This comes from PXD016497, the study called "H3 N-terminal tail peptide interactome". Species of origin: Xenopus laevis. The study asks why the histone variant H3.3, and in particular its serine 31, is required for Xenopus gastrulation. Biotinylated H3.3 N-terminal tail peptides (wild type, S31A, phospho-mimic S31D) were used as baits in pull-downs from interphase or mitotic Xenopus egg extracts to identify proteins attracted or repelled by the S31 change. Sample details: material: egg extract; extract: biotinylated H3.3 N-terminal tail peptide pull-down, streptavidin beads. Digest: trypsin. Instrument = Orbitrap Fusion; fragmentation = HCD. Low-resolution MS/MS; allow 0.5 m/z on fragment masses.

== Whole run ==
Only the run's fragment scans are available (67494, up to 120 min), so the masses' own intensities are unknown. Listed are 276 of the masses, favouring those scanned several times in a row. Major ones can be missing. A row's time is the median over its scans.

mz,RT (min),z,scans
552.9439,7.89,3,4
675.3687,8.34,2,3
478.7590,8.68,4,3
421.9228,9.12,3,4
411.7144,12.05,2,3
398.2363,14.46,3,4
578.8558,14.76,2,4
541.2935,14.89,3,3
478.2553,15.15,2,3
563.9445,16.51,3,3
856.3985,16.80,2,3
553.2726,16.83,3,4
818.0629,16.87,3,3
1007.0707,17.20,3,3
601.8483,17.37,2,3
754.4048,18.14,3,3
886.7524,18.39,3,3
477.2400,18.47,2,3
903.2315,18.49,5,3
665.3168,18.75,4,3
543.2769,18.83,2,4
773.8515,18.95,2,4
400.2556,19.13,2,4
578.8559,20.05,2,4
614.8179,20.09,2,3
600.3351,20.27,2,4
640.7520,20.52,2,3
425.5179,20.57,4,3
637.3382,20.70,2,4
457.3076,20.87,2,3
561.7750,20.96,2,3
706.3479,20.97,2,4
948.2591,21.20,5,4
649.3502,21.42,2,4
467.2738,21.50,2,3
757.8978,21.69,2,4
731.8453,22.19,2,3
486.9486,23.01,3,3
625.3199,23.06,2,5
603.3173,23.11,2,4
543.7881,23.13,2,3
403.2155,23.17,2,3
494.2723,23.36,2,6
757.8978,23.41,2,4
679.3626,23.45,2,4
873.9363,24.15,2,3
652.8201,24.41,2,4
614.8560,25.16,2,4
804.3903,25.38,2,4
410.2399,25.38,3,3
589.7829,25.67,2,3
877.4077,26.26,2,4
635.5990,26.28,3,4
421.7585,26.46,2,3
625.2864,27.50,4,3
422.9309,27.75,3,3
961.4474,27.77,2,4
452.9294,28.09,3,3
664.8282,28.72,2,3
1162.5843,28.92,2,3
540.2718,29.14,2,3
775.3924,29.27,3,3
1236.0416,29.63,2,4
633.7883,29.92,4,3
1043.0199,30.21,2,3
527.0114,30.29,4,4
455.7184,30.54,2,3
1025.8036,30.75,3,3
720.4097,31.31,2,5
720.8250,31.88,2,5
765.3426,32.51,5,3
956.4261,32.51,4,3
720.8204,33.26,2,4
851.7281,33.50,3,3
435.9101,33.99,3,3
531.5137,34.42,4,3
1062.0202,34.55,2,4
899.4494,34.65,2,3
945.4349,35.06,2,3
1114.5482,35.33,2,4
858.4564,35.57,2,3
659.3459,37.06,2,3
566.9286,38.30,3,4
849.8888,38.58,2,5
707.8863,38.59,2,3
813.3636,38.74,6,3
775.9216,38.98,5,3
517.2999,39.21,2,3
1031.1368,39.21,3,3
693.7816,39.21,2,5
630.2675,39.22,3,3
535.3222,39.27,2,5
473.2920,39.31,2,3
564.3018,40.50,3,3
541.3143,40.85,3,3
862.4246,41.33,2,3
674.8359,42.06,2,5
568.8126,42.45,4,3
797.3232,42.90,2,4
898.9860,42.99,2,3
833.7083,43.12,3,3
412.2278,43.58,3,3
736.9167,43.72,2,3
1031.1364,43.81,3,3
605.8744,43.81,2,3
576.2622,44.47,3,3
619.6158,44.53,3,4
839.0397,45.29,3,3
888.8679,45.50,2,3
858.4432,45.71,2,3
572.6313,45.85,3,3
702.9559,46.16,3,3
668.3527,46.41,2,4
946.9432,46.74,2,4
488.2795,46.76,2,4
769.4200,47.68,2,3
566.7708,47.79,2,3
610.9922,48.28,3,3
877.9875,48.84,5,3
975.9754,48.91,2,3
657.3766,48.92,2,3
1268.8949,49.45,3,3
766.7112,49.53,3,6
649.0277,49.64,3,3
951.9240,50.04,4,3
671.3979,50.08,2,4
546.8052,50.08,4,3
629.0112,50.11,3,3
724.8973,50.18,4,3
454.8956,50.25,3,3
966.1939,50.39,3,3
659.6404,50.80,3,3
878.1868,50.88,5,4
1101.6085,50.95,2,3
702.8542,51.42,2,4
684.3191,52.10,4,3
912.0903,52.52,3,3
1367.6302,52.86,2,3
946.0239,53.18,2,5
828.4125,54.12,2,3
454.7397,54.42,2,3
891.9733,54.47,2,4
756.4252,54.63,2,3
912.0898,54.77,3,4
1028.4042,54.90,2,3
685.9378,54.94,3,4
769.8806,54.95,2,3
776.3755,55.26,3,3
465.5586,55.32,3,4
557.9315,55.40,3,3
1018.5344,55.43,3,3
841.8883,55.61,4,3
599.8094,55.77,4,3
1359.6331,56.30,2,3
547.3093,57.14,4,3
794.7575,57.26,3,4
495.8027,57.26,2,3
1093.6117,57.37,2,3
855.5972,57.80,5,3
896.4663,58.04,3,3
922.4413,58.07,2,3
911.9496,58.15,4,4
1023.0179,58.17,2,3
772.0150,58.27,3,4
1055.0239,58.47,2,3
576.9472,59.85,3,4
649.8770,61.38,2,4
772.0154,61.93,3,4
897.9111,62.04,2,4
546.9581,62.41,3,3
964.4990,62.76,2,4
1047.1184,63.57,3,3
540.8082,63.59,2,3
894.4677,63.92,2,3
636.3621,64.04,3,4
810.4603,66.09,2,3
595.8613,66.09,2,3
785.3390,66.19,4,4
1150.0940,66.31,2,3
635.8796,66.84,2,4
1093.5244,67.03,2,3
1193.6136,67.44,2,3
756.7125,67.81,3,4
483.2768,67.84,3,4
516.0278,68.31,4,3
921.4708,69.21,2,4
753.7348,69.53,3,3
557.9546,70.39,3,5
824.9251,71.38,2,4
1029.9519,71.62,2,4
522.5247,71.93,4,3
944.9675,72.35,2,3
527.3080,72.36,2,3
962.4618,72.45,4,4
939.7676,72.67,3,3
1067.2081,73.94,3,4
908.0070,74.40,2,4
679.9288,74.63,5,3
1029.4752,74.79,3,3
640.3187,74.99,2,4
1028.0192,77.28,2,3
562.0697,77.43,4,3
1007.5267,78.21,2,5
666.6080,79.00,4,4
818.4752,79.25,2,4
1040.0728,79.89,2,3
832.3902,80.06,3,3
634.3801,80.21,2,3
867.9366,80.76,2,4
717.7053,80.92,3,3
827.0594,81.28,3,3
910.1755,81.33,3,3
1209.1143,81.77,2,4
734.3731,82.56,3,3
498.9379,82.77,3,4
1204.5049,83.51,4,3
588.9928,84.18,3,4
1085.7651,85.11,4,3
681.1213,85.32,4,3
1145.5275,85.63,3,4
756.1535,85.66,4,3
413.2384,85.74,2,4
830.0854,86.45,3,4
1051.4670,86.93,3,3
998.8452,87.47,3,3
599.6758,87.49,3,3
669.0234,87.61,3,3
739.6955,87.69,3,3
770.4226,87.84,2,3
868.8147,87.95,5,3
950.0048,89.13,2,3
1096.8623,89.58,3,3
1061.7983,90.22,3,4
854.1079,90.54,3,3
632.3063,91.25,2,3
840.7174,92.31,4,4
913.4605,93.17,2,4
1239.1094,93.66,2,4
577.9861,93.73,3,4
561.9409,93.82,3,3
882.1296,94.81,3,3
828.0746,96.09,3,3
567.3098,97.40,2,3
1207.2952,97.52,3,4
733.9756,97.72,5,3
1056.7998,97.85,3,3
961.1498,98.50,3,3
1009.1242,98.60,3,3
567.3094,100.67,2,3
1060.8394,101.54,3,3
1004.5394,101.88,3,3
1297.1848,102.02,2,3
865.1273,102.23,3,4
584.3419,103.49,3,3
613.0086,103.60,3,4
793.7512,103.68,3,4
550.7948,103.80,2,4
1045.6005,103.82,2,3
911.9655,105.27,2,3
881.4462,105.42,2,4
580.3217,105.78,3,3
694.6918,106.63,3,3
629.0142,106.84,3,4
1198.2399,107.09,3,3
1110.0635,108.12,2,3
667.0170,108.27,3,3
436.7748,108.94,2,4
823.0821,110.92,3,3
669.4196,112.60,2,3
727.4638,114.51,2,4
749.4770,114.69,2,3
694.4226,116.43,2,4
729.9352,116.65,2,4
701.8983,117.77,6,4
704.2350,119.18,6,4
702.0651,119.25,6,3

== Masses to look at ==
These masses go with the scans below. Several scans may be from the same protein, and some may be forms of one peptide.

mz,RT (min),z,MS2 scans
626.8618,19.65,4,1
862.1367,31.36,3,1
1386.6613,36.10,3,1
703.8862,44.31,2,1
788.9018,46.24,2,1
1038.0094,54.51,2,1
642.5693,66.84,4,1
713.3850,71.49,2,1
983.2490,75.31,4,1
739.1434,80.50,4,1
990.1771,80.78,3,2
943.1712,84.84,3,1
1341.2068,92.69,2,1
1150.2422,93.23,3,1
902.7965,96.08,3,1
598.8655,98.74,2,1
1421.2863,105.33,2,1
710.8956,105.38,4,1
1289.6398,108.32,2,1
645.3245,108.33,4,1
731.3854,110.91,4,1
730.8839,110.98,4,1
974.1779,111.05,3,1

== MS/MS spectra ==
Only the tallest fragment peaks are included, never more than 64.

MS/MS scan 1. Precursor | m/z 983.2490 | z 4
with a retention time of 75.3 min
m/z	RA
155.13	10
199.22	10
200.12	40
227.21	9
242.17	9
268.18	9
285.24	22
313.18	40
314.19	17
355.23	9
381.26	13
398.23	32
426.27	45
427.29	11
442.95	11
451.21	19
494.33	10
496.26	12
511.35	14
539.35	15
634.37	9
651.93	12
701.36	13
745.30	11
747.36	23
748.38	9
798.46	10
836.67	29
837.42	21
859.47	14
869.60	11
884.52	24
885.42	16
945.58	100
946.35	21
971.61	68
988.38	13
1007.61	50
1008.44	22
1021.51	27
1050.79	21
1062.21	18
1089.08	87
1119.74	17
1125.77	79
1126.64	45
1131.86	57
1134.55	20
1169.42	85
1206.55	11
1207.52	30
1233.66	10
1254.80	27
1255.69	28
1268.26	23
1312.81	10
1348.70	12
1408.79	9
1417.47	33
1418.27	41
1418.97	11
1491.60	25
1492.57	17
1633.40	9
Rank 1: GAALLLQDEGEPIDTREPLSSSGPNEQQIHLQSMLR
Assignment confidence: good
Runners-up: none close
From: Protein phosphatase Slingshot homolog (ssh, Q6IVY4)
Identified fragments: 945.58 y25 3+; 1169.42 b23 2+; 1125.77 y9; 1007.61 y27 3+; 426.27 b5; 1126.64 y9 13C; 200.12 b3; 313.18 b4; 1417.47 y25 2+; 398.23 a5; 1254.80 y22 2+; 884.52 y7; 1268.26 y34 3+; 747.36 y6; 285.24 a4; 885.42 y7 13C; 539.35 b6; 511.35 a6; 988.38 y26 3+; 442.95 y7 2+; 427.29 b5 13C; 748.38 y6 13C; 634.37 y5

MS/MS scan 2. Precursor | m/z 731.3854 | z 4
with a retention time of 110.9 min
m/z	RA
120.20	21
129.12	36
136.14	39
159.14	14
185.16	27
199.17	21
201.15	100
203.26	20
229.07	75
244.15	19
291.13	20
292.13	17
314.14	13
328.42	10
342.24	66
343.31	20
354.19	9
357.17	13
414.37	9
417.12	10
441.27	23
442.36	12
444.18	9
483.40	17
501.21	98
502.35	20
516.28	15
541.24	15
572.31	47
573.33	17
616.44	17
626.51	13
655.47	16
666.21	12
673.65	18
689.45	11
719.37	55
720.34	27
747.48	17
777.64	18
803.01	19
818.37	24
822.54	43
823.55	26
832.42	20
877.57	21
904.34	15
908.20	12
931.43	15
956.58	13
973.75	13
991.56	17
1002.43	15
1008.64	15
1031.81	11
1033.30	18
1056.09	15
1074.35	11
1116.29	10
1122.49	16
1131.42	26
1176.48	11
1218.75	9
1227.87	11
Rank 1: DILVMASQYQQPAEKDLSAIFAPLSGK selected as M+2
Assignment confidence: firm
Runners-up: none close
From: Adenylyl cyclase-associated protein 1 (cap1.L, Q6DE60)
Identified fragments: 201.15 a2; 501.21 y5; 229.07 b2; 342.24 b3; 719.37 y7; 572.31 y6 or b5; 822.54 y16 2+; 136.14 imm(Y); 129.12 y1-H2O; 720.34 y7 13C; 441.27 b4; 120.20 imm(F); 832.42 y8; 291.13 y3; 502.35 y5 13C; 314.14 a3; 1218.75 y12

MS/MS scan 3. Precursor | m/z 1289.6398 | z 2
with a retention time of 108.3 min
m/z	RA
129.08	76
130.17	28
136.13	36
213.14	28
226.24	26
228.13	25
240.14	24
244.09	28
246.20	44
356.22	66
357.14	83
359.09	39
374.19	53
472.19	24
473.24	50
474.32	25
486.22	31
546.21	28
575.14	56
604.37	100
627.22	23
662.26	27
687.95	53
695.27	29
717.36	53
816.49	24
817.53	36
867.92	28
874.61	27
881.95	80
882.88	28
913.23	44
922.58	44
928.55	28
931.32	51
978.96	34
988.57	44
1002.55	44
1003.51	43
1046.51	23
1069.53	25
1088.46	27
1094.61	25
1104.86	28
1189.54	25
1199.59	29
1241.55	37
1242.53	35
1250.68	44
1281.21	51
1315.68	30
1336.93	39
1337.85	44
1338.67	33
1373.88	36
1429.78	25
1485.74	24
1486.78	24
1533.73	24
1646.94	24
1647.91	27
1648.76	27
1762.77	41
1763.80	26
Rank 1: TTEQDLKDYFSTFGEVIMVQVK
Assignment confidence: firm
Runners-up: none close
From: TAR DNA-binding protein 43 (tardbp.S, A0A8J0TE74)
Identified fragments: 604.37 y5; 357.14 y3-NH3; 881.95 y15 2+ or b15 2+; 129.08 y1-H2O; 356.22 y3-H2O; 575.14 b5; 717.36 y6; 374.19 y3; 931.32 b8; 473.24 y4; 246.20 y2; 1002.55 y9; 1250.68 y11; 1337.85 y12; 1762.77 y15 or b15; 1241.55 b10; 136.13 imm(Y); 817.53 b14 2+; 1242.53 b10 13C; 1338.67 y12 13C; 928.55 y8-NH3; 1648.76 y14 13C; 1647.91 y14; 1429.78 b12; 228.13 y2-H2O; 1094.61 b9; 816.49 y7

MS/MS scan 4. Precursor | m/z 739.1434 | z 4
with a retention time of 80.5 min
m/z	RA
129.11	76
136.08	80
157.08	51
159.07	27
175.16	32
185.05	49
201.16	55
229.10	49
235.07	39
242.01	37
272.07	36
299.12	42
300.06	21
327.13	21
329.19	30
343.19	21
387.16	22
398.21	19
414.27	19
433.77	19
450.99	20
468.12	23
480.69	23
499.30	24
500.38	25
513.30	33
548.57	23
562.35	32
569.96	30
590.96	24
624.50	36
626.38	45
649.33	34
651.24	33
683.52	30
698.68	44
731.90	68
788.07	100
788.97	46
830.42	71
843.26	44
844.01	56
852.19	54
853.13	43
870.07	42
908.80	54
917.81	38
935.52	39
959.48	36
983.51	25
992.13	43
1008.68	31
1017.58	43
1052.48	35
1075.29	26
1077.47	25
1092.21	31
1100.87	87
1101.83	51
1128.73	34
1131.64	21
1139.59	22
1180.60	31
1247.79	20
Rank 1: AINVDLQPDATLQVDISDALSERDKVK
Assignment confidence: firm
Runners-up: none close
From: Sorting nexin (XELAEV_18039948mg, A0A974C9L3)
Identified fragments: 788.07 y14 2+; 1100.87 y20 2+; 129.11 y1-H2O; 852.19 y15 2+; 908.80 y16 2+; 157.08 a2; 185.05 b2; 626.38 b6; 299.12 b3; 624.50 y11 2+; 959.48 y17 2+; 1052.48 y19 2+; 513.30 b5; 1247.79 y11; 398.21 b4

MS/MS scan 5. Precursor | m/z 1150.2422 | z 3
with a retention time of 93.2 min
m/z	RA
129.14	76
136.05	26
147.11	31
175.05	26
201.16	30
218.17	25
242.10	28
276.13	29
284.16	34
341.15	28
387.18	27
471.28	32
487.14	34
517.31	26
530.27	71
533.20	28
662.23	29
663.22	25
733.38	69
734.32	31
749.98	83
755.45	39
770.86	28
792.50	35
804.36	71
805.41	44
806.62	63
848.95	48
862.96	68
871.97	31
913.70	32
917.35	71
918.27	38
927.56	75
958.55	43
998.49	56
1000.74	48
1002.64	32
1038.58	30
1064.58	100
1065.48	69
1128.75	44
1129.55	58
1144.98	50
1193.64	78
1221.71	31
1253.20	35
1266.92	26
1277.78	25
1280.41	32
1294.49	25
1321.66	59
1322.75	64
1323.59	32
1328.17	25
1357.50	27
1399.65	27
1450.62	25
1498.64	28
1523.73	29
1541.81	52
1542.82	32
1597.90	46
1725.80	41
Rank 1: [Acetyl]-MLSRPKPGESEEDLLQFQEQFLAANTSAAAK
Assignment confidence: firm
Runners-up: none close
From: RNA polymerase II-associated protein 1 isoform X1 (rpap1.L, A0A1L8FAF3)
Identified fragments: 1064.58 y11; 749.98 b13 2+; 129.14 y1-H2O; 530.27 b4; 804.36 y9; 917.35 y10; 733.38 y8; 1065.48 y11 13C; 862.96 y16 2+ or b15 2+; 806.62 b14 2+; 1321.66 y13; 1000.74 b17 2+; 805.41 y9 13C; 755.45 b6; 918.27 y10 13C; 147.11 y1; 734.32 y8 13C; 1038.58 b9; 201.16 y2-NH3; 662.23 y7; 1498.64 b13; 1266.92 b21 2+; 218.17 y2

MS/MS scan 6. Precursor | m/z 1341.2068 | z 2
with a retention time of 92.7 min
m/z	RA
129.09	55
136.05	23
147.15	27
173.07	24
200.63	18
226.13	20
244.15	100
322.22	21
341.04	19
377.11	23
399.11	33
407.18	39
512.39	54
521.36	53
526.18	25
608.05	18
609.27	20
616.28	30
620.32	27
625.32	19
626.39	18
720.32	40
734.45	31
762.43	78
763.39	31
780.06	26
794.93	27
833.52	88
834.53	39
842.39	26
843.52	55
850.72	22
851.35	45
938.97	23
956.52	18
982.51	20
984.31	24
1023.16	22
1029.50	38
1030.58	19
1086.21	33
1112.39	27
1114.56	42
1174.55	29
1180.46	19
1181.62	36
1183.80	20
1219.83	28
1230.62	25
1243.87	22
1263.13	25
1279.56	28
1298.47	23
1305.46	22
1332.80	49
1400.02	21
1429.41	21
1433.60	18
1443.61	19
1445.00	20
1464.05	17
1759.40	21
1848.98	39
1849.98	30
Rank 1: LVEGILHAPENGWGNLVYVVNYPK
Assignment confidence: firm
Runners-up: none close
From: TAR DNA-binding protein 43 (tardbp.S, A0A8J0TE74)
Identified fragments: 244.15 y2; 833.52 b8; 762.43 b7; 129.09 y1-H2O; 512.39 b5; 521.36 y4; 1848.98 y16; 834.53 b8 13C; 407.18 y3; 1029.50 y18 2+; 399.11 b4; 763.39 b7 13C; 734.45 a7; 1849.98 y16 13C; 1219.83 b22 2+; 147.15 y1; 620.32 y5; 1230.62 b12; 136.05 imm(Y); 226.13 y2-H2O; 625.32 b6

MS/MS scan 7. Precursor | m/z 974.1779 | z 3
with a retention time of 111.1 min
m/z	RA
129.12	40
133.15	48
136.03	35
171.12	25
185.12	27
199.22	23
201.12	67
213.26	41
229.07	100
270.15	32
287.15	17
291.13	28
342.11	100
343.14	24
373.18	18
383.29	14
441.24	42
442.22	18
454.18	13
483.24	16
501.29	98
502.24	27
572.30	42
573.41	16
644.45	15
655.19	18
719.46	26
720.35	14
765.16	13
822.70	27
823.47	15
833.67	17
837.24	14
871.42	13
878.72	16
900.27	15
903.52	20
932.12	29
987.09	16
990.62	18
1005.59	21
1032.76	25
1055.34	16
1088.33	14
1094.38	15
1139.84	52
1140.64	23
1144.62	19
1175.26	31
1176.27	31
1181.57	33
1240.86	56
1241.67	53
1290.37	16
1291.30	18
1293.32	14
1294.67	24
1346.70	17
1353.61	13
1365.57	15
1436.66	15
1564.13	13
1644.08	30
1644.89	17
Rank 1: DILVMASQYQQPAEKDLSAIFAPLSGK
Assignment confidence: firm
Runners-up: none close
From: Adenylyl cyclase-associated protein 1 (cap1.L, Q6DE60)
Identified fragments: 342.11 b3; 229.07 b2; 501.29 y5; 201.12 a2; 1240.86 y23 2+; 1139.84 y21 2+; 441.24 b4; 572.30 y6 or b5; 129.12 y1-H2O; 136.03 imm(Y); 1175.26 y22 2+ or b21 2+; 291.13 y3; 822.70 y16 2+; 502.24 y5 13C; 719.46 y7; 903.52 y9; 990.62 y10; 1346.70 y13 or y25 2+; 1290.37 y24 2+; 483.24 y5-H2O; 720.35 y7 13C

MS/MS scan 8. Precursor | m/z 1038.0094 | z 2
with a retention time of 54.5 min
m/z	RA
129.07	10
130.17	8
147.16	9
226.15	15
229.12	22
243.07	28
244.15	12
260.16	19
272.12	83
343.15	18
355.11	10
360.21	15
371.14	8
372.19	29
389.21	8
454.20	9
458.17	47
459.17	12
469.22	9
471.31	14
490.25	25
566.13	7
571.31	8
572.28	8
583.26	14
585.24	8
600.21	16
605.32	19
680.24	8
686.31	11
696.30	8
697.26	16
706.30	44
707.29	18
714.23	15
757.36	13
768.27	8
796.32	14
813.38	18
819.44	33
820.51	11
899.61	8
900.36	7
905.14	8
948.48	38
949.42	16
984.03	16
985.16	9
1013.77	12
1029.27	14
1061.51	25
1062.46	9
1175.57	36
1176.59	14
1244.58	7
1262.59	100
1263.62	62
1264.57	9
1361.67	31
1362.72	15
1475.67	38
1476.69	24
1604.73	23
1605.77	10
Rank 1: VENQENVSNLEITDTELK
Assignment confidence: firm
Runners-up: none close
From: Adenylyl cyclase-associated protein 1 (cap1.L, Q6DE60)
Identified fragments: 1262.59 y11; 1263.62 y11 13C; 706.30 y6; 1475.67 y13; 948.48 y8; 1175.57 y10; 819.44 y7; 1361.67 y12; 372.19 y3-NH3; 243.07 y2-NH3; 490.25 y4; 1061.51 y9; 1476.69 y13 13C; 1604.73 y14; 229.12 b2; 260.16 y2; 605.32 y5; 707.29 y6 13C; 813.38 b7; 343.15 b3; 697.26 b6-NH3; 949.42 y8 13C; 600.21 b5; 1362.72 y12 13C; 714.23 b6; 796.32 b7-NH3; 471.31 b4; 1029.27 prec-H2O 2+; 583.26 b5-NH3; 1176.59 y10 13C; 686.31 a6; 820.51 y7 13C; 1605.77 y14 13C; 129.07 y1-H2O; 1062.46 y9 13C; 147.16 y1; 454.20 b4-NH3; 389.21 y3; 696.30 b6-H2O; 371.14 y3-H2O; 1244.58 y11-H2O; 900.36 b8

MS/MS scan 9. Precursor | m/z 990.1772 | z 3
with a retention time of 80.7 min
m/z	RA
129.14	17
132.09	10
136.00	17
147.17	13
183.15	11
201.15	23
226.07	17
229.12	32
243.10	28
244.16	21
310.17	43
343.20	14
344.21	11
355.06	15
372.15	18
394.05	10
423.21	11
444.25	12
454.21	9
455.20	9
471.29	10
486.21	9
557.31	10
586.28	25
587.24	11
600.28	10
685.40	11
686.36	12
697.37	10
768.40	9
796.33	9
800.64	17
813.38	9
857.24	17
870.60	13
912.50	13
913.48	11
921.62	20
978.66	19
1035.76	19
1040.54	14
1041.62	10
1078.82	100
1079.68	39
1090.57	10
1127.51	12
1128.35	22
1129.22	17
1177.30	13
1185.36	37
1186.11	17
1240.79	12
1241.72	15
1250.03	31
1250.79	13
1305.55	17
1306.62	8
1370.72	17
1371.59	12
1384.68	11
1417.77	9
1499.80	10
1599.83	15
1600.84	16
Against scan 8, the neutral mass is about 893.51 Da heavier. Recurring here: that scan's b2, b3, b4, b5, b7 and y1. Shifted by that mass: that scan's y6 to 1599.83 (y13 here).
Rank 1: VENQENVSNLEITDTELKQVVYIYK
Assignment confidence: firm
Runners-up: none close
From: Adenylyl cyclase-associated protein 1 (cap1.L, Q6DE60)
Identified fragments: 1078.82 y18 2+; 310.17 y2; 1185.36 y20 2+; 229.12 b2; 1250.03 y21 2+; 586.28 y4; 201.15 a2; 1128.35 y19 2+; 921.62 y15 2+; 136.00 imm(Y); 800.64 y13 2+; 1370.72 y23 2+; 857.24 y14 2+; 129.14 y1-H2O; 1600.84 y13 13C; 1599.83 y13; 343.20 b3; 1040.54 y8; 912.50 y7; 147.17 y1; 1127.51 b10; 1240.79 y21-H2O 2+; 423.21 y3; 685.40 y5; 587.24 y4 13C; 1041.62 y8 13C; 600.28 b5; 697.37 b6-NH3; 471.29 b4; 454.21 b4-NH3; 813.38 b7; 796.33 b7-NH3

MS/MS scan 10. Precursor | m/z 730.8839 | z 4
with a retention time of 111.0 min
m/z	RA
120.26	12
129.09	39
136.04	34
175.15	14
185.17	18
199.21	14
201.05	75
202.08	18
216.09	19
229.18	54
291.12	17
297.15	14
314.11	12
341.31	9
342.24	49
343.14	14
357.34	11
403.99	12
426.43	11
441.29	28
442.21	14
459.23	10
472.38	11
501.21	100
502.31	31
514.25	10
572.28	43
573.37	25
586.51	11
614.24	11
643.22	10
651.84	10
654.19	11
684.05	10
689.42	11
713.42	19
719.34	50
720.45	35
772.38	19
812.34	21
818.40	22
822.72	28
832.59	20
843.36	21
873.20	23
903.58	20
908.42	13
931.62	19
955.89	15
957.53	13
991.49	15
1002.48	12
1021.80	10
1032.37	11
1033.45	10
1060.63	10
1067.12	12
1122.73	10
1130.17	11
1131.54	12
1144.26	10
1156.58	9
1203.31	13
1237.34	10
Same neutral mass as scan 7, at another charge and at about the same time. Shared peaks include scan 7's b2, b3, b4, y3, y5, y7, y9 and y16 2+.
Rank 1: DILVMASQYQQPAEKDLSAIFAPLSGK
Assignment confidence: firm
Runners-up: none close
From: Adenylyl cyclase-associated protein 1 (cap1.L, Q6DE60)
Identified fragments: 501.21 y5; 201.05 a2; 229.18 b2; 719.34 y7; 342.24 b3; 572.28 b5 or y6; 129.09 y1-H2O; 136.04 imm(Y); 502.31 y5 13C; 822.72 y16 2+; 441.29 b4; 832.59 y8; 903.58 y9; 291.12 y3; 1131.54 b10-H2O; 1032.37 y19 2+; 643.22 b6

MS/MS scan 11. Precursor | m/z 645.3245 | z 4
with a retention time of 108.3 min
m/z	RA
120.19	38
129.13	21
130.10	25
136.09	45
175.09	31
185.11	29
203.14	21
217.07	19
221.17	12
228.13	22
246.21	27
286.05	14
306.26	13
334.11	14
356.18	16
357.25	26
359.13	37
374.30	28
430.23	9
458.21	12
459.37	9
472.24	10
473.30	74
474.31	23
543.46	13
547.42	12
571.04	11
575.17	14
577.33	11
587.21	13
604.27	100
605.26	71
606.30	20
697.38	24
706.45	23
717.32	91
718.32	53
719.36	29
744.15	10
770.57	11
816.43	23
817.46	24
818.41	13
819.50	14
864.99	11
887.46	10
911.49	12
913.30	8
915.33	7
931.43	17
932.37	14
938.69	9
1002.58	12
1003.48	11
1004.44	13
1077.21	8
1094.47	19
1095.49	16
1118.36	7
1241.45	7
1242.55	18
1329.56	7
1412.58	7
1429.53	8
Same neutral mass as scan 3, in a different charge state and at about the same time. Recurring here: scan 3's b12, b14 2+, y2, y3, y4, y5, y6 and y9.
Rank 1: TTEQDLKDYFSTFGEVIMVQVK
Assignment confidence: firm
Runners-up: none close
From: TAR DNA-binding protein 43 (tardbp.S, A0A8J0TE74)
Identified fragments: 604.27 y5; 717.32 y6; 473.30 y4; 718.32 y6 13C; 136.09 imm(Y); 120.19 imm(F); 359.13 y6 2+; 175.09 a2; 185.11 b2-H2O; 374.30 y3; 246.21 y2; 357.25 y3-NH3; 130.10 y1-NH3; 817.46 b14 2+; 706.45 b12-H2O 2+; 816.43 b7 or y7; 474.31 y4 13C; 228.13 y2-H2O; 129.13 y1-H2O; 203.14 b2; 1094.47 b9; 931.43 b8 or b16 2+; 356.18 y3-H2O; 1095.49 b9 13C; 575.17 b5; 1002.58 y9; 1429.53 b12; 913.30 b8-H2O; 1412.58 b12-NH3; 1241.45 b10

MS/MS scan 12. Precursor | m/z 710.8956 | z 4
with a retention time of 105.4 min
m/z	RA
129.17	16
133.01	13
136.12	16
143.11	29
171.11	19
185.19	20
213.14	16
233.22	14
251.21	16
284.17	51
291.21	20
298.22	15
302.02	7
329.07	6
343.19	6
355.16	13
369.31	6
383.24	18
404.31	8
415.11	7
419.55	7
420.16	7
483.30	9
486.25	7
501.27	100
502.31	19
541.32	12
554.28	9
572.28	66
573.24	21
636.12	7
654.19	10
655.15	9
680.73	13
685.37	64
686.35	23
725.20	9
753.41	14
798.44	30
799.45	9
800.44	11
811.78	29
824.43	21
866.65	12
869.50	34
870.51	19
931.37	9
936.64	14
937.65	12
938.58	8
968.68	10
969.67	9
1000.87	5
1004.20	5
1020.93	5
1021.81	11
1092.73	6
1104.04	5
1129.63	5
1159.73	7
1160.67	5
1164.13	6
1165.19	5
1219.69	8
Rank 1: GILVMASQYQQPAEKDLVAILAPLSGK
Assignment confidence: firm
Runners-up: none close
From: a variant or close relative of Adenylyl cyclase-associated protein 1 (cap1.L, Q6DE60)
Identified fragments: 501.27 y5; 572.28 y6; 685.37 y7; 284.17 b3; 869.50 y9; 798.44 y8; 143.11 a2; 811.78 y16 2+; 686.35 y7 13C; 573.24 y6 13C; 291.21 y3; 502.31 y5 13C; 171.11 b2; 870.51 y9 13C; 383.24 b4; 136.12 imm(Y); 251.21 y5 2+; 866.65 y17-H2O 2+; 541.32 y11 2+ or y16 3+; 800.44 b8; 968.68 y10; 799.45 y8 13C; 483.30 y5-H2O; 554.28 y6-H2O; 404.31 y4; 486.25 a5; 343.19 y7 2+; 1164.13 y22 2+; 1020.93 y19 2+

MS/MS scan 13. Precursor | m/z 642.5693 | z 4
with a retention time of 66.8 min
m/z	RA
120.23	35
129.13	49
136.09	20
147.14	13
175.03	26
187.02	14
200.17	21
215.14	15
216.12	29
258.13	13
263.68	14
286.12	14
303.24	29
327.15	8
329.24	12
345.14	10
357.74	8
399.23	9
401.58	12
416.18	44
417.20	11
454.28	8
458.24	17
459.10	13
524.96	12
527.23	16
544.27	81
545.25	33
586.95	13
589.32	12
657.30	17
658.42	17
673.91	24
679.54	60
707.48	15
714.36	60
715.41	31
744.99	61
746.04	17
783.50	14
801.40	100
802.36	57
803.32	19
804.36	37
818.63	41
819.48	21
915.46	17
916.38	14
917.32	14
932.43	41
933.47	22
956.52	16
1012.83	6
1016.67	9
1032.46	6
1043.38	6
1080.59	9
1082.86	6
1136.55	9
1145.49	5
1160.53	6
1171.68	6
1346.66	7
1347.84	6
Rank 1: SKEIGGDVEKQADMFMSGIQLQR
Assignment confidence: firm
Runners-up: none close
From: a variant or close relative of Adenylyl cyclase-associated protein 1 (cap1.L, Q6DE60)
Identified fragments: 801.40 y7; 544.27 y4; 744.99 b14 2+; 714.36 y6; 679.54 b13 2+; 802.36 y7 13C; 416.18 y3; 932.43 y8; 818.63 b15 2+; 120.23 imm(F); 545.25 y4 13C; 715.41 y6 13C; 303.24 y2; 216.12 b2; 175.03 y1; 933.47 y8 13C; 915.46 b9 or y8-NH3; 458.24 b4; 657.30 y5; 527.23 y4-NH3; 286.12 y2-NH3; 258.13 b5 2+; 329.24 y5 2+; 417.20 y3 13C; 345.14 b3; 399.23 y3-NH3; 357.74 y6 2+; 327.15 b3-H2O; 1012.83 b19 2+; 1171.68 b11; 1043.38 b10

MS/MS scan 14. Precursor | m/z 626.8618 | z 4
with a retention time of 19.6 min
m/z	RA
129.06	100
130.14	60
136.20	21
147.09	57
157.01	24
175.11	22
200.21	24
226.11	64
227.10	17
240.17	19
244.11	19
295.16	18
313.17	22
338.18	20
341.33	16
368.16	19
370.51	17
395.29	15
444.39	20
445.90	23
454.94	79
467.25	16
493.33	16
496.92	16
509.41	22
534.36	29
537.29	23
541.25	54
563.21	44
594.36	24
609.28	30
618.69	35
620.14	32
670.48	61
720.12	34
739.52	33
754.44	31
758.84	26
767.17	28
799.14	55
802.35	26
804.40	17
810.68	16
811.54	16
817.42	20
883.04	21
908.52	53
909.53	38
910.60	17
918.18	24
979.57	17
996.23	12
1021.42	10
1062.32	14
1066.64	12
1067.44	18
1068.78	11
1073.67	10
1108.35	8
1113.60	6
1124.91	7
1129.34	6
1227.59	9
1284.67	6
Rank 1: SGPKPFTSPKPTNVSAPAAKPVVVK
Assignment confidence: firm
Runners-up: none close
From: Adenylyl cyclase-associated protein 1 (cap1.L, Q6DE60)
Identified fragments: 129.06 y1-H2O; 454.94 y9 2+; 670.48 b13 2+; 147.09 y1; 799.14 b16 2+; 541.25 y5; 908.52 y9; 563.21 b11 2+; 909.53 y9 13C; 720.12 b14 2+; 739.52 y15 2+; 802.35 b8; 509.41 b15 3+; 883.04 b18 2+; 444.39 y4; 979.57 y10; 811.54 y8; 467.25 b5; 493.33 y15 3+; 1066.64 y11

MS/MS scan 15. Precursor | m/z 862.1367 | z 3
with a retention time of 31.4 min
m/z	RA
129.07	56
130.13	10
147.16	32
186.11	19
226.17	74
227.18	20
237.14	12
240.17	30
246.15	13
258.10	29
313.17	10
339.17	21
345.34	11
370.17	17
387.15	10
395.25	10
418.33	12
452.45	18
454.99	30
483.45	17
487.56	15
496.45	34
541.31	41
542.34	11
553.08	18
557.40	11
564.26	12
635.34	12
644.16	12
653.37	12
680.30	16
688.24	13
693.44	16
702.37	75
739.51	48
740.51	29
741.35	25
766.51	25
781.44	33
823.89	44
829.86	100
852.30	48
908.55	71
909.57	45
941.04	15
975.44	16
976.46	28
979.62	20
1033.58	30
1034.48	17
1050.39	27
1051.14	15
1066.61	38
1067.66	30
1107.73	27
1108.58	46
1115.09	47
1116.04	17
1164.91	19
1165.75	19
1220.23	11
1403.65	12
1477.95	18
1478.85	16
Against scan 14, this peptide measures about 79.97 Da heavier. Shared peaks include that scan's y1, y5, y9, y10, y11 and y15 2+.
Rank 1: SGPKPFTS[Phospho]PKPTNVSAPAAKPVVVK
Assignment confidence: fair
Runners-up: SGPKPFT[Phospho]SPKPTNVSAPAAKPVVVK (speculative); S[Phospho]GPKPFTSPKPTNVSAPAAKPVVVK (speculative)
From: Adenylyl cyclase-associated protein 1 (cap1.L, Q6DE60)
Identified fragments under the best match: 829.86 prec-H3PO4 3+; 908.55 y9; 129.07 y1-H2O; 739.51 y15 2+; 852.30 y17 2+; 1108.58 y21 2+; 909.57 y9 13C; 541.31 y5; 1066.61 y11; 147.16 y1; 1067.66 y11 13C; 740.51 y7; 979.62 y10; 1477.95 y15; 370.17 b4; 1478.85 y15 13C; 246.15 y2; 653.37 b12 2+; 542.34 y5 13C; 345.34 y3

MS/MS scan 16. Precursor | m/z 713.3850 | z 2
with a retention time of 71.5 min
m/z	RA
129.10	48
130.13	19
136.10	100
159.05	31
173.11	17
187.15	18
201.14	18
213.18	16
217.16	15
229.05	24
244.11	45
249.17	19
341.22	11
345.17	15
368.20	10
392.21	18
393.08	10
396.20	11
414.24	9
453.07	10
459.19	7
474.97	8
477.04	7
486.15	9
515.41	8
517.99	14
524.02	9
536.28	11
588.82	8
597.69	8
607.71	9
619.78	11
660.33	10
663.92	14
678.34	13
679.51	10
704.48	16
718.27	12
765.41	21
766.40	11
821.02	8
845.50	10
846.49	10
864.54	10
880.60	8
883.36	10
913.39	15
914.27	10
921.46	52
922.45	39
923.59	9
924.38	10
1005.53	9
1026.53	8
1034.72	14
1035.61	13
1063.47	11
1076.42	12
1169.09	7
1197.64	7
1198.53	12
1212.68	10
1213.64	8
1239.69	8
Rank 1: LDYLGVSYGLTPK
Assignment confidence: firm
Runners-up: none close
From: RNA cytidine acetyltransferase (NAT10, A0A974D1F3)
Identified fragments: 136.10 imm(Y); 921.46 y9; 129.10 y1-H2O; 244.11 y2; 922.45 y9 13C; 229.05 b2; 765.41 y7; 392.21 b3; 201.14 a2; 704.48 prec-H2O 2+; 345.17 y3; 517.99 y10 2+; 678.34 y6; 766.40 y7 13C; 1063.47 b10-H2O; 864.54 y8; 660.33 y6-H2O; 515.41 y5; 1197.64 y11

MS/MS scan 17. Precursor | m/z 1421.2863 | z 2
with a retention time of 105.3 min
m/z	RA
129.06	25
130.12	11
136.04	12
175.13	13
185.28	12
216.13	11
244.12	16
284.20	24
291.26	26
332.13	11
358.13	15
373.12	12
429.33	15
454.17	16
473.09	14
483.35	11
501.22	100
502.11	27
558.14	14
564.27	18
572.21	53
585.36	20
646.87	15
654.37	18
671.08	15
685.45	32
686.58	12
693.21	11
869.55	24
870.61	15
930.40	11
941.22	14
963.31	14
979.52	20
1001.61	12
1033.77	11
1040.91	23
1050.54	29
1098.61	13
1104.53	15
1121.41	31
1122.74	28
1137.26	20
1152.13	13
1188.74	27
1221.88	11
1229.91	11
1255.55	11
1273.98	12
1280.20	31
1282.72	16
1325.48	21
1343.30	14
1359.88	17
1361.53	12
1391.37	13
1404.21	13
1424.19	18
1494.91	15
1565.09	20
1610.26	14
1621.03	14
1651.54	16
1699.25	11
Rank 1: GILVMASQYQQPAEKDLVAILAPLSGK selected as M+1
Assignment confidence: good
Runners-up: none close
From: a variant or close relative of Adenylyl cyclase-associated protein 1 (cap1.L, Q6DE60)
Identified fragments: 501.22 y5; 572.21 y6; 685.45 y7; 502.11 y5 13C; 291.26 y3; 129.06 y1-H2O; 284.20 b3; 869.55 y9; 585.36 b6; 654.37 b7-H2O; 870.61 y9 13C; 136.04 imm(Y); 686.58 y7 13C; 1229.91 y23 2+; 483.35 y5-H2O

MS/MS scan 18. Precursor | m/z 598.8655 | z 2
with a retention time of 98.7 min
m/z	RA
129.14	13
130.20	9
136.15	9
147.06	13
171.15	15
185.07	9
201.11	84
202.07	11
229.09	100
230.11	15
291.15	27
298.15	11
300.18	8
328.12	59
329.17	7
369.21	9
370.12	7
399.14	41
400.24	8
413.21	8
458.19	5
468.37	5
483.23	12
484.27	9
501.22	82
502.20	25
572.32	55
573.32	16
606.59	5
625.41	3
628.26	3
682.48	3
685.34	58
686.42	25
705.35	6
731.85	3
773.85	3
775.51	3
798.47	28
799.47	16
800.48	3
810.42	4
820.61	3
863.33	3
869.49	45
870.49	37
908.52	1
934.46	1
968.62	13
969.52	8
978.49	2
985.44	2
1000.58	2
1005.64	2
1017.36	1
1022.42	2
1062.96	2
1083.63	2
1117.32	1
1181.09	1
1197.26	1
Compared with scan 12, the neutral mass is about 1643.84 Da lighter. Shared peaks include scan 12's y3, y5, y6, y7, y8, y9 and y10.
Rank 1: DLVAILAPLSGK
Assignment confidence: firm
Runners-up: none close
From: a variant or close relative of Adenylyl cyclase-associated protein 1 (cap1.L, Q6DE60)
Identified fragments: 229.09 b2; 201.11 a2; 501.22 y5; 328.12 b3; 685.34 y7; 572.32 y6; 869.49 y9; 399.14 b4; 798.47 y8; 291.15 y3; 686.42 y7 13C; 502.20 y5 13C; 573.32 y6 13C; 799.47 y8 13C; 968.62 y10; 129.14 y1-H2O; 147.06 y1; 483.23 y5-H2O; 969.52 y10 13C; 300.18 a3; 400.24 b4 13C; 625.41 b6; 775.51 b8-H2O

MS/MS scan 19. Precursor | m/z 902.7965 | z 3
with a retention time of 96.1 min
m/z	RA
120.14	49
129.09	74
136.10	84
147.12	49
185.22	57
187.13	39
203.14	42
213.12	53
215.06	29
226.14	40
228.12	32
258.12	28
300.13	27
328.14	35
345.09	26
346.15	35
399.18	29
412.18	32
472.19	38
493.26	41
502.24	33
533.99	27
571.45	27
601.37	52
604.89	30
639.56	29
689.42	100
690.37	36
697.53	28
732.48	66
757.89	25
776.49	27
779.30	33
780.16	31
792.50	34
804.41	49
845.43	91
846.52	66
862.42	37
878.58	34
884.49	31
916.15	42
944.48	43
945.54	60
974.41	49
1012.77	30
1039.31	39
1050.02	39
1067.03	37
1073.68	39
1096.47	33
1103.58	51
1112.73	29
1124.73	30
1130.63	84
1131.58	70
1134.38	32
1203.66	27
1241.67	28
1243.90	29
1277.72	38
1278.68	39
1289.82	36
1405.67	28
Compared with scan 11, this peptide measures about 128.10 Da heavier. Shared peaks include that scan's b2 and b10. Shifted by that mass: scan 11's y3 to 502.24 (y4 here), y4 to 601.37 (y5 here), y5 to 732.48 (y6 here), y6 to 845.43 (y7 here), y9 to 1130.63 (y10 here).
Rank 1: TTEQDLKDYFSTFGEVIMVQVKK
Assignment confidence: firm
Runners-up: none close
From: TAR DNA-binding protein 43 (tardbp.S, A0A8J0TE74)
Identified fragments: 845.43 y7; 136.10 imm(Y); 1130.63 y10; 129.09 y1-H2O; 1131.58 y10 13C; 732.48 y6; 601.37 y5; 147.12 y1; 120.14 imm(F); 944.48 y8; 203.14 b2; 1073.68 y9; 1277.72 y11; 1067.03 y18 2+; 792.50 y20 3+; 502.24 y4; 1112.73 y10-H2O; 639.56 y11 2+; 1243.90 y21-H2O 2+; 258.12 y2-NH3; 1241.67 b10

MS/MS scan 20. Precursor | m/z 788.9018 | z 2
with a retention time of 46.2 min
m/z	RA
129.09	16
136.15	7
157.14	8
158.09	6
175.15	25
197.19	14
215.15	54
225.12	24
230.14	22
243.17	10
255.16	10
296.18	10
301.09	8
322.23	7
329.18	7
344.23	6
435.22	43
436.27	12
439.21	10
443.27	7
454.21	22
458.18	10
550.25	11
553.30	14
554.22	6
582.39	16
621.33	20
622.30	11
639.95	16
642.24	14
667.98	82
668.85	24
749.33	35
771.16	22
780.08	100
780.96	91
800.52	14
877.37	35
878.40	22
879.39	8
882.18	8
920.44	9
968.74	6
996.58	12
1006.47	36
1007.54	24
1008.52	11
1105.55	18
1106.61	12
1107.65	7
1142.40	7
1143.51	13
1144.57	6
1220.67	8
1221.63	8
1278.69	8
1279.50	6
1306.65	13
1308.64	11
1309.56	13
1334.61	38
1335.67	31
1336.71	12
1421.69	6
Rank 1: EIGGDVEKQADLFR
Assignment confidence: firm
Runners-up: none close
From: Adenylyl cyclase-associated protein 1 (cap1.L, Q6DE60)
Identified fragments: 780.08 prec-H2O 2+; 667.98 y12 2+; 215.15 a2; 435.22 y3; 1334.61 y12; 1006.47 y8; 877.37 y7; 749.33 y6; 1335.67 y12 13C; 175.15 y1; 1007.54 y8 13C; 225.12 b2-H2O; 878.40 y7 13C; 454.21 b5-H2O; 621.33 y5; 1105.55 y9; 553.30 b6-H2O or y9 2+; 1106.61 y9 13C; 436.27 y3 13C; 550.25 y4; 622.30 y5 13C; 439.21 y7 2+; 243.17 b2; 157.14 y1-H2O; 1220.67 y10; 1221.63 y10 13C; 329.18 a4; 1142.40 b11; 322.23 y2

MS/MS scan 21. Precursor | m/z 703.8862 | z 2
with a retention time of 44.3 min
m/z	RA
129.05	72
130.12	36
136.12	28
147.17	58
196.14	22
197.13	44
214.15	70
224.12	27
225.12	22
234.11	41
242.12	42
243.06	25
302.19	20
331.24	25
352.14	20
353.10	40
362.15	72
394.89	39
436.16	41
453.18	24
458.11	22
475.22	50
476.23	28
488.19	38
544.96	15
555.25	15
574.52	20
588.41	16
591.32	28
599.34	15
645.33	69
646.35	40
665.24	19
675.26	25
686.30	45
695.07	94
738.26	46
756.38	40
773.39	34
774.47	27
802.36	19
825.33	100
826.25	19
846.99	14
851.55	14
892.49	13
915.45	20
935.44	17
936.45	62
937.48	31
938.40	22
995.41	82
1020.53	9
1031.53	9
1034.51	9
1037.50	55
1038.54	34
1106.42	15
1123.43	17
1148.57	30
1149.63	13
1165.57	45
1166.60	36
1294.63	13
Rank 1: QLQTYQGILGASK
Assignment confidence: firm
Runners-up: none close
From: Protein phosphatase Slingshot homolog (ssh, Q6IVY4)
Identified fragments: 695.07 prec-H2O 2+; 129.05 y1-H2O; 362.15 y4; 214.15 a2; 645.33 y7; 936.45 y9; 147.17 y1; 1037.50 y10; 475.22 y5; 1165.57 y11; 242.12 b2; 234.11 y2; 353.10 b3-NH3; 1166.60 y11 13C; 773.39 y8; 1038.54 y10 13C; 937.48 y9 13C; 1148.57 y11-NH3; 136.12 imm(Y); 224.12 b2-H2O; 453.18 b4-H2O; 458.11 y5-NH3; 352.14 b3-H2O; 915.45 b8-NH3; 802.36 b7-NH3; 588.41 y6; 1149.63 y11-NH3 13C; 1020.53 y10-NH3

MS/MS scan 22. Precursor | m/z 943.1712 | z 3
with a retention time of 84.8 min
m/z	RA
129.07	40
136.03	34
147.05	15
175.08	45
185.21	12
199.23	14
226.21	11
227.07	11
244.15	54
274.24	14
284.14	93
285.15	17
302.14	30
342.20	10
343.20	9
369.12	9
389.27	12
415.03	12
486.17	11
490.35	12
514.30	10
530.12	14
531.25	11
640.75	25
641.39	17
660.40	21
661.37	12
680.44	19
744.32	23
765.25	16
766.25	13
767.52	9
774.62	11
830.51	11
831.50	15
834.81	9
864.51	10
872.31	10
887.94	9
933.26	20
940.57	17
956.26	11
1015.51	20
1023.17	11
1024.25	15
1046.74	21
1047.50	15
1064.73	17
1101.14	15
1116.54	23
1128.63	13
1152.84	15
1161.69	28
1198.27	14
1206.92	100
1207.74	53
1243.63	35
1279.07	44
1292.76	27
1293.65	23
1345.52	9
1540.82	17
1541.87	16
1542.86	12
Rank 1: STLLPDAMDVDKPTLITGQGLGISAGQK selected as M+1
Assignment confidence: good
Runners-up: none close
From: RNA polymerase II-associated protein 1 isoform X1 (rpap1.L, A0A1L8FAF3)
Identified fragments: 1206.92 y24 2+; 284.14 b3-H2O; 129.07 y1-H2O; 302.14 b3; 1116.54 y12; 660.40 y7; 1015.51 y11; 1540.82 y16; 940.57 y10-H2O; 1541.87 y16 13C; 147.05 y1; 274.24 a3; 490.35 y5; 661.37 y7 13C; 830.51 y9; 834.81 y17 2+

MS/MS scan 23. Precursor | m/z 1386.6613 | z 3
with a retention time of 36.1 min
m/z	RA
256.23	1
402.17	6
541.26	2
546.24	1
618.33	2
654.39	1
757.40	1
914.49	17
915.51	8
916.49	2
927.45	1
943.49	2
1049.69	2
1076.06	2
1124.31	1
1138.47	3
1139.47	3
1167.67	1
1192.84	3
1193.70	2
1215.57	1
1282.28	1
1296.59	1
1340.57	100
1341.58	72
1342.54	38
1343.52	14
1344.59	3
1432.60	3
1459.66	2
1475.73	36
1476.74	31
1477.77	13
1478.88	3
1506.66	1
Rank 1: unassigned

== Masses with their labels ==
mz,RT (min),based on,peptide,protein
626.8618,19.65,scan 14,SGPKPFTSPKPTNVSAPAAKPVVVK,cap1.L
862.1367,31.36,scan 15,SGPKPFTS[Phospho]PKPTNVSAPAAKPVVVK (site uncertain),cap1.L
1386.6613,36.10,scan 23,unknown,-
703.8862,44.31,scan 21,QLQTYQGILGASK,ssh
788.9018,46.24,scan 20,EIGGDVEKQADLFR,cap1.L
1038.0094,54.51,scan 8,VENQENVSNLEITDTELK,cap1.L
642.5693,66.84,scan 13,SKEIGGDVEKQADMFMSGIQLQR,a variant or close relative of cap1.L
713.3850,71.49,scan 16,LDYLGVSYGLTPK,NAT10
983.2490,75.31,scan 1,GAALLLQDEGEPIDTREPLSSSGPNEQQIHLQSMLR,ssh
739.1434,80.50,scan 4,AINVDLQPDATLQVDISDALSERDKVK,Sorting nexin (A0A974C9L3)
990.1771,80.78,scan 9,VENQENVSNLEITDTELKQVVYIYK,cap1.L
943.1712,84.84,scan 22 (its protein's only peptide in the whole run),STLLPDAMDVDKPTLITGQGLGISAGQK selected as M+1,rpap1.L (rests on one peptide)
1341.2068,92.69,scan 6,LVEGILHAPENGWGNLVYVVNYPK,tardbp.S
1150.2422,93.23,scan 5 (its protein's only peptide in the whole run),[Acetyl]-MLSRPKPGESEEDLLQFQEQFLAANTSAAAK,rpap1.L (rests on one peptide)
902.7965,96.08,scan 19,TTEQDLKDYFSTFGEVIMVQVKK,tardbp.S
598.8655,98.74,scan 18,DLVAILAPLSGK,a variant or close relative of cap1.L
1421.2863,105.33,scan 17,GILVMASQYQQPAEKDLVAILAPLSGK selected as M+1,a variant or close relative of cap1.L
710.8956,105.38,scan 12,GILVMASQYQQPAEKDLVAILAPLSGK,a variant or close relative of cap1.L
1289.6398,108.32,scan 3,TTEQDLKDYFSTFGEVIMVQVK,tardbp.S
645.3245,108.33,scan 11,TTEQDLKDYFSTFGEVIMVQVK,tardbp.S
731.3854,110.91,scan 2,DILVMASQYQQPAEKDLSAIFAPLSGK selected as M+2,cap1.L
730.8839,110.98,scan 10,DILVMASQYQQPAEKDLSAIFAPLSGK,cap1.L
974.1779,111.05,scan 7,DILVMASQYQQPAEKDLSAIFAPLSGK,cap1.L

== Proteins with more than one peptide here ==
- Scans 1 and 21: 2 peptides of Protein phosphatase Slingshot homolog (ssh, Q6IVY4). These scans cover residues 42-77 and 426-438 of its 691 residues.
- Scans 2, 7, 8, 9, 10, 12, 13, 14, 15, 17, 18 and 20: 8 peptides of Adenylyl cyclase-associated protein 1 (cap1.L, Q6DE60) or of its close relatives.
- Scans 3, 6, 11 and 19: 3 peptides of TAR DNA-binding protein 43 (tardbp.S, A0A8J0TE74). These scans cover residues 61-84 and 120-142 of its 413 residues.
- Scans 5 and 22: 2 peptides of RNA polymerase II-associated protein 1 isoform X1 (rpap1.L, A0A1L8FAF3). These scans cover residues 1-31 and 197-224 of its 1425 residues.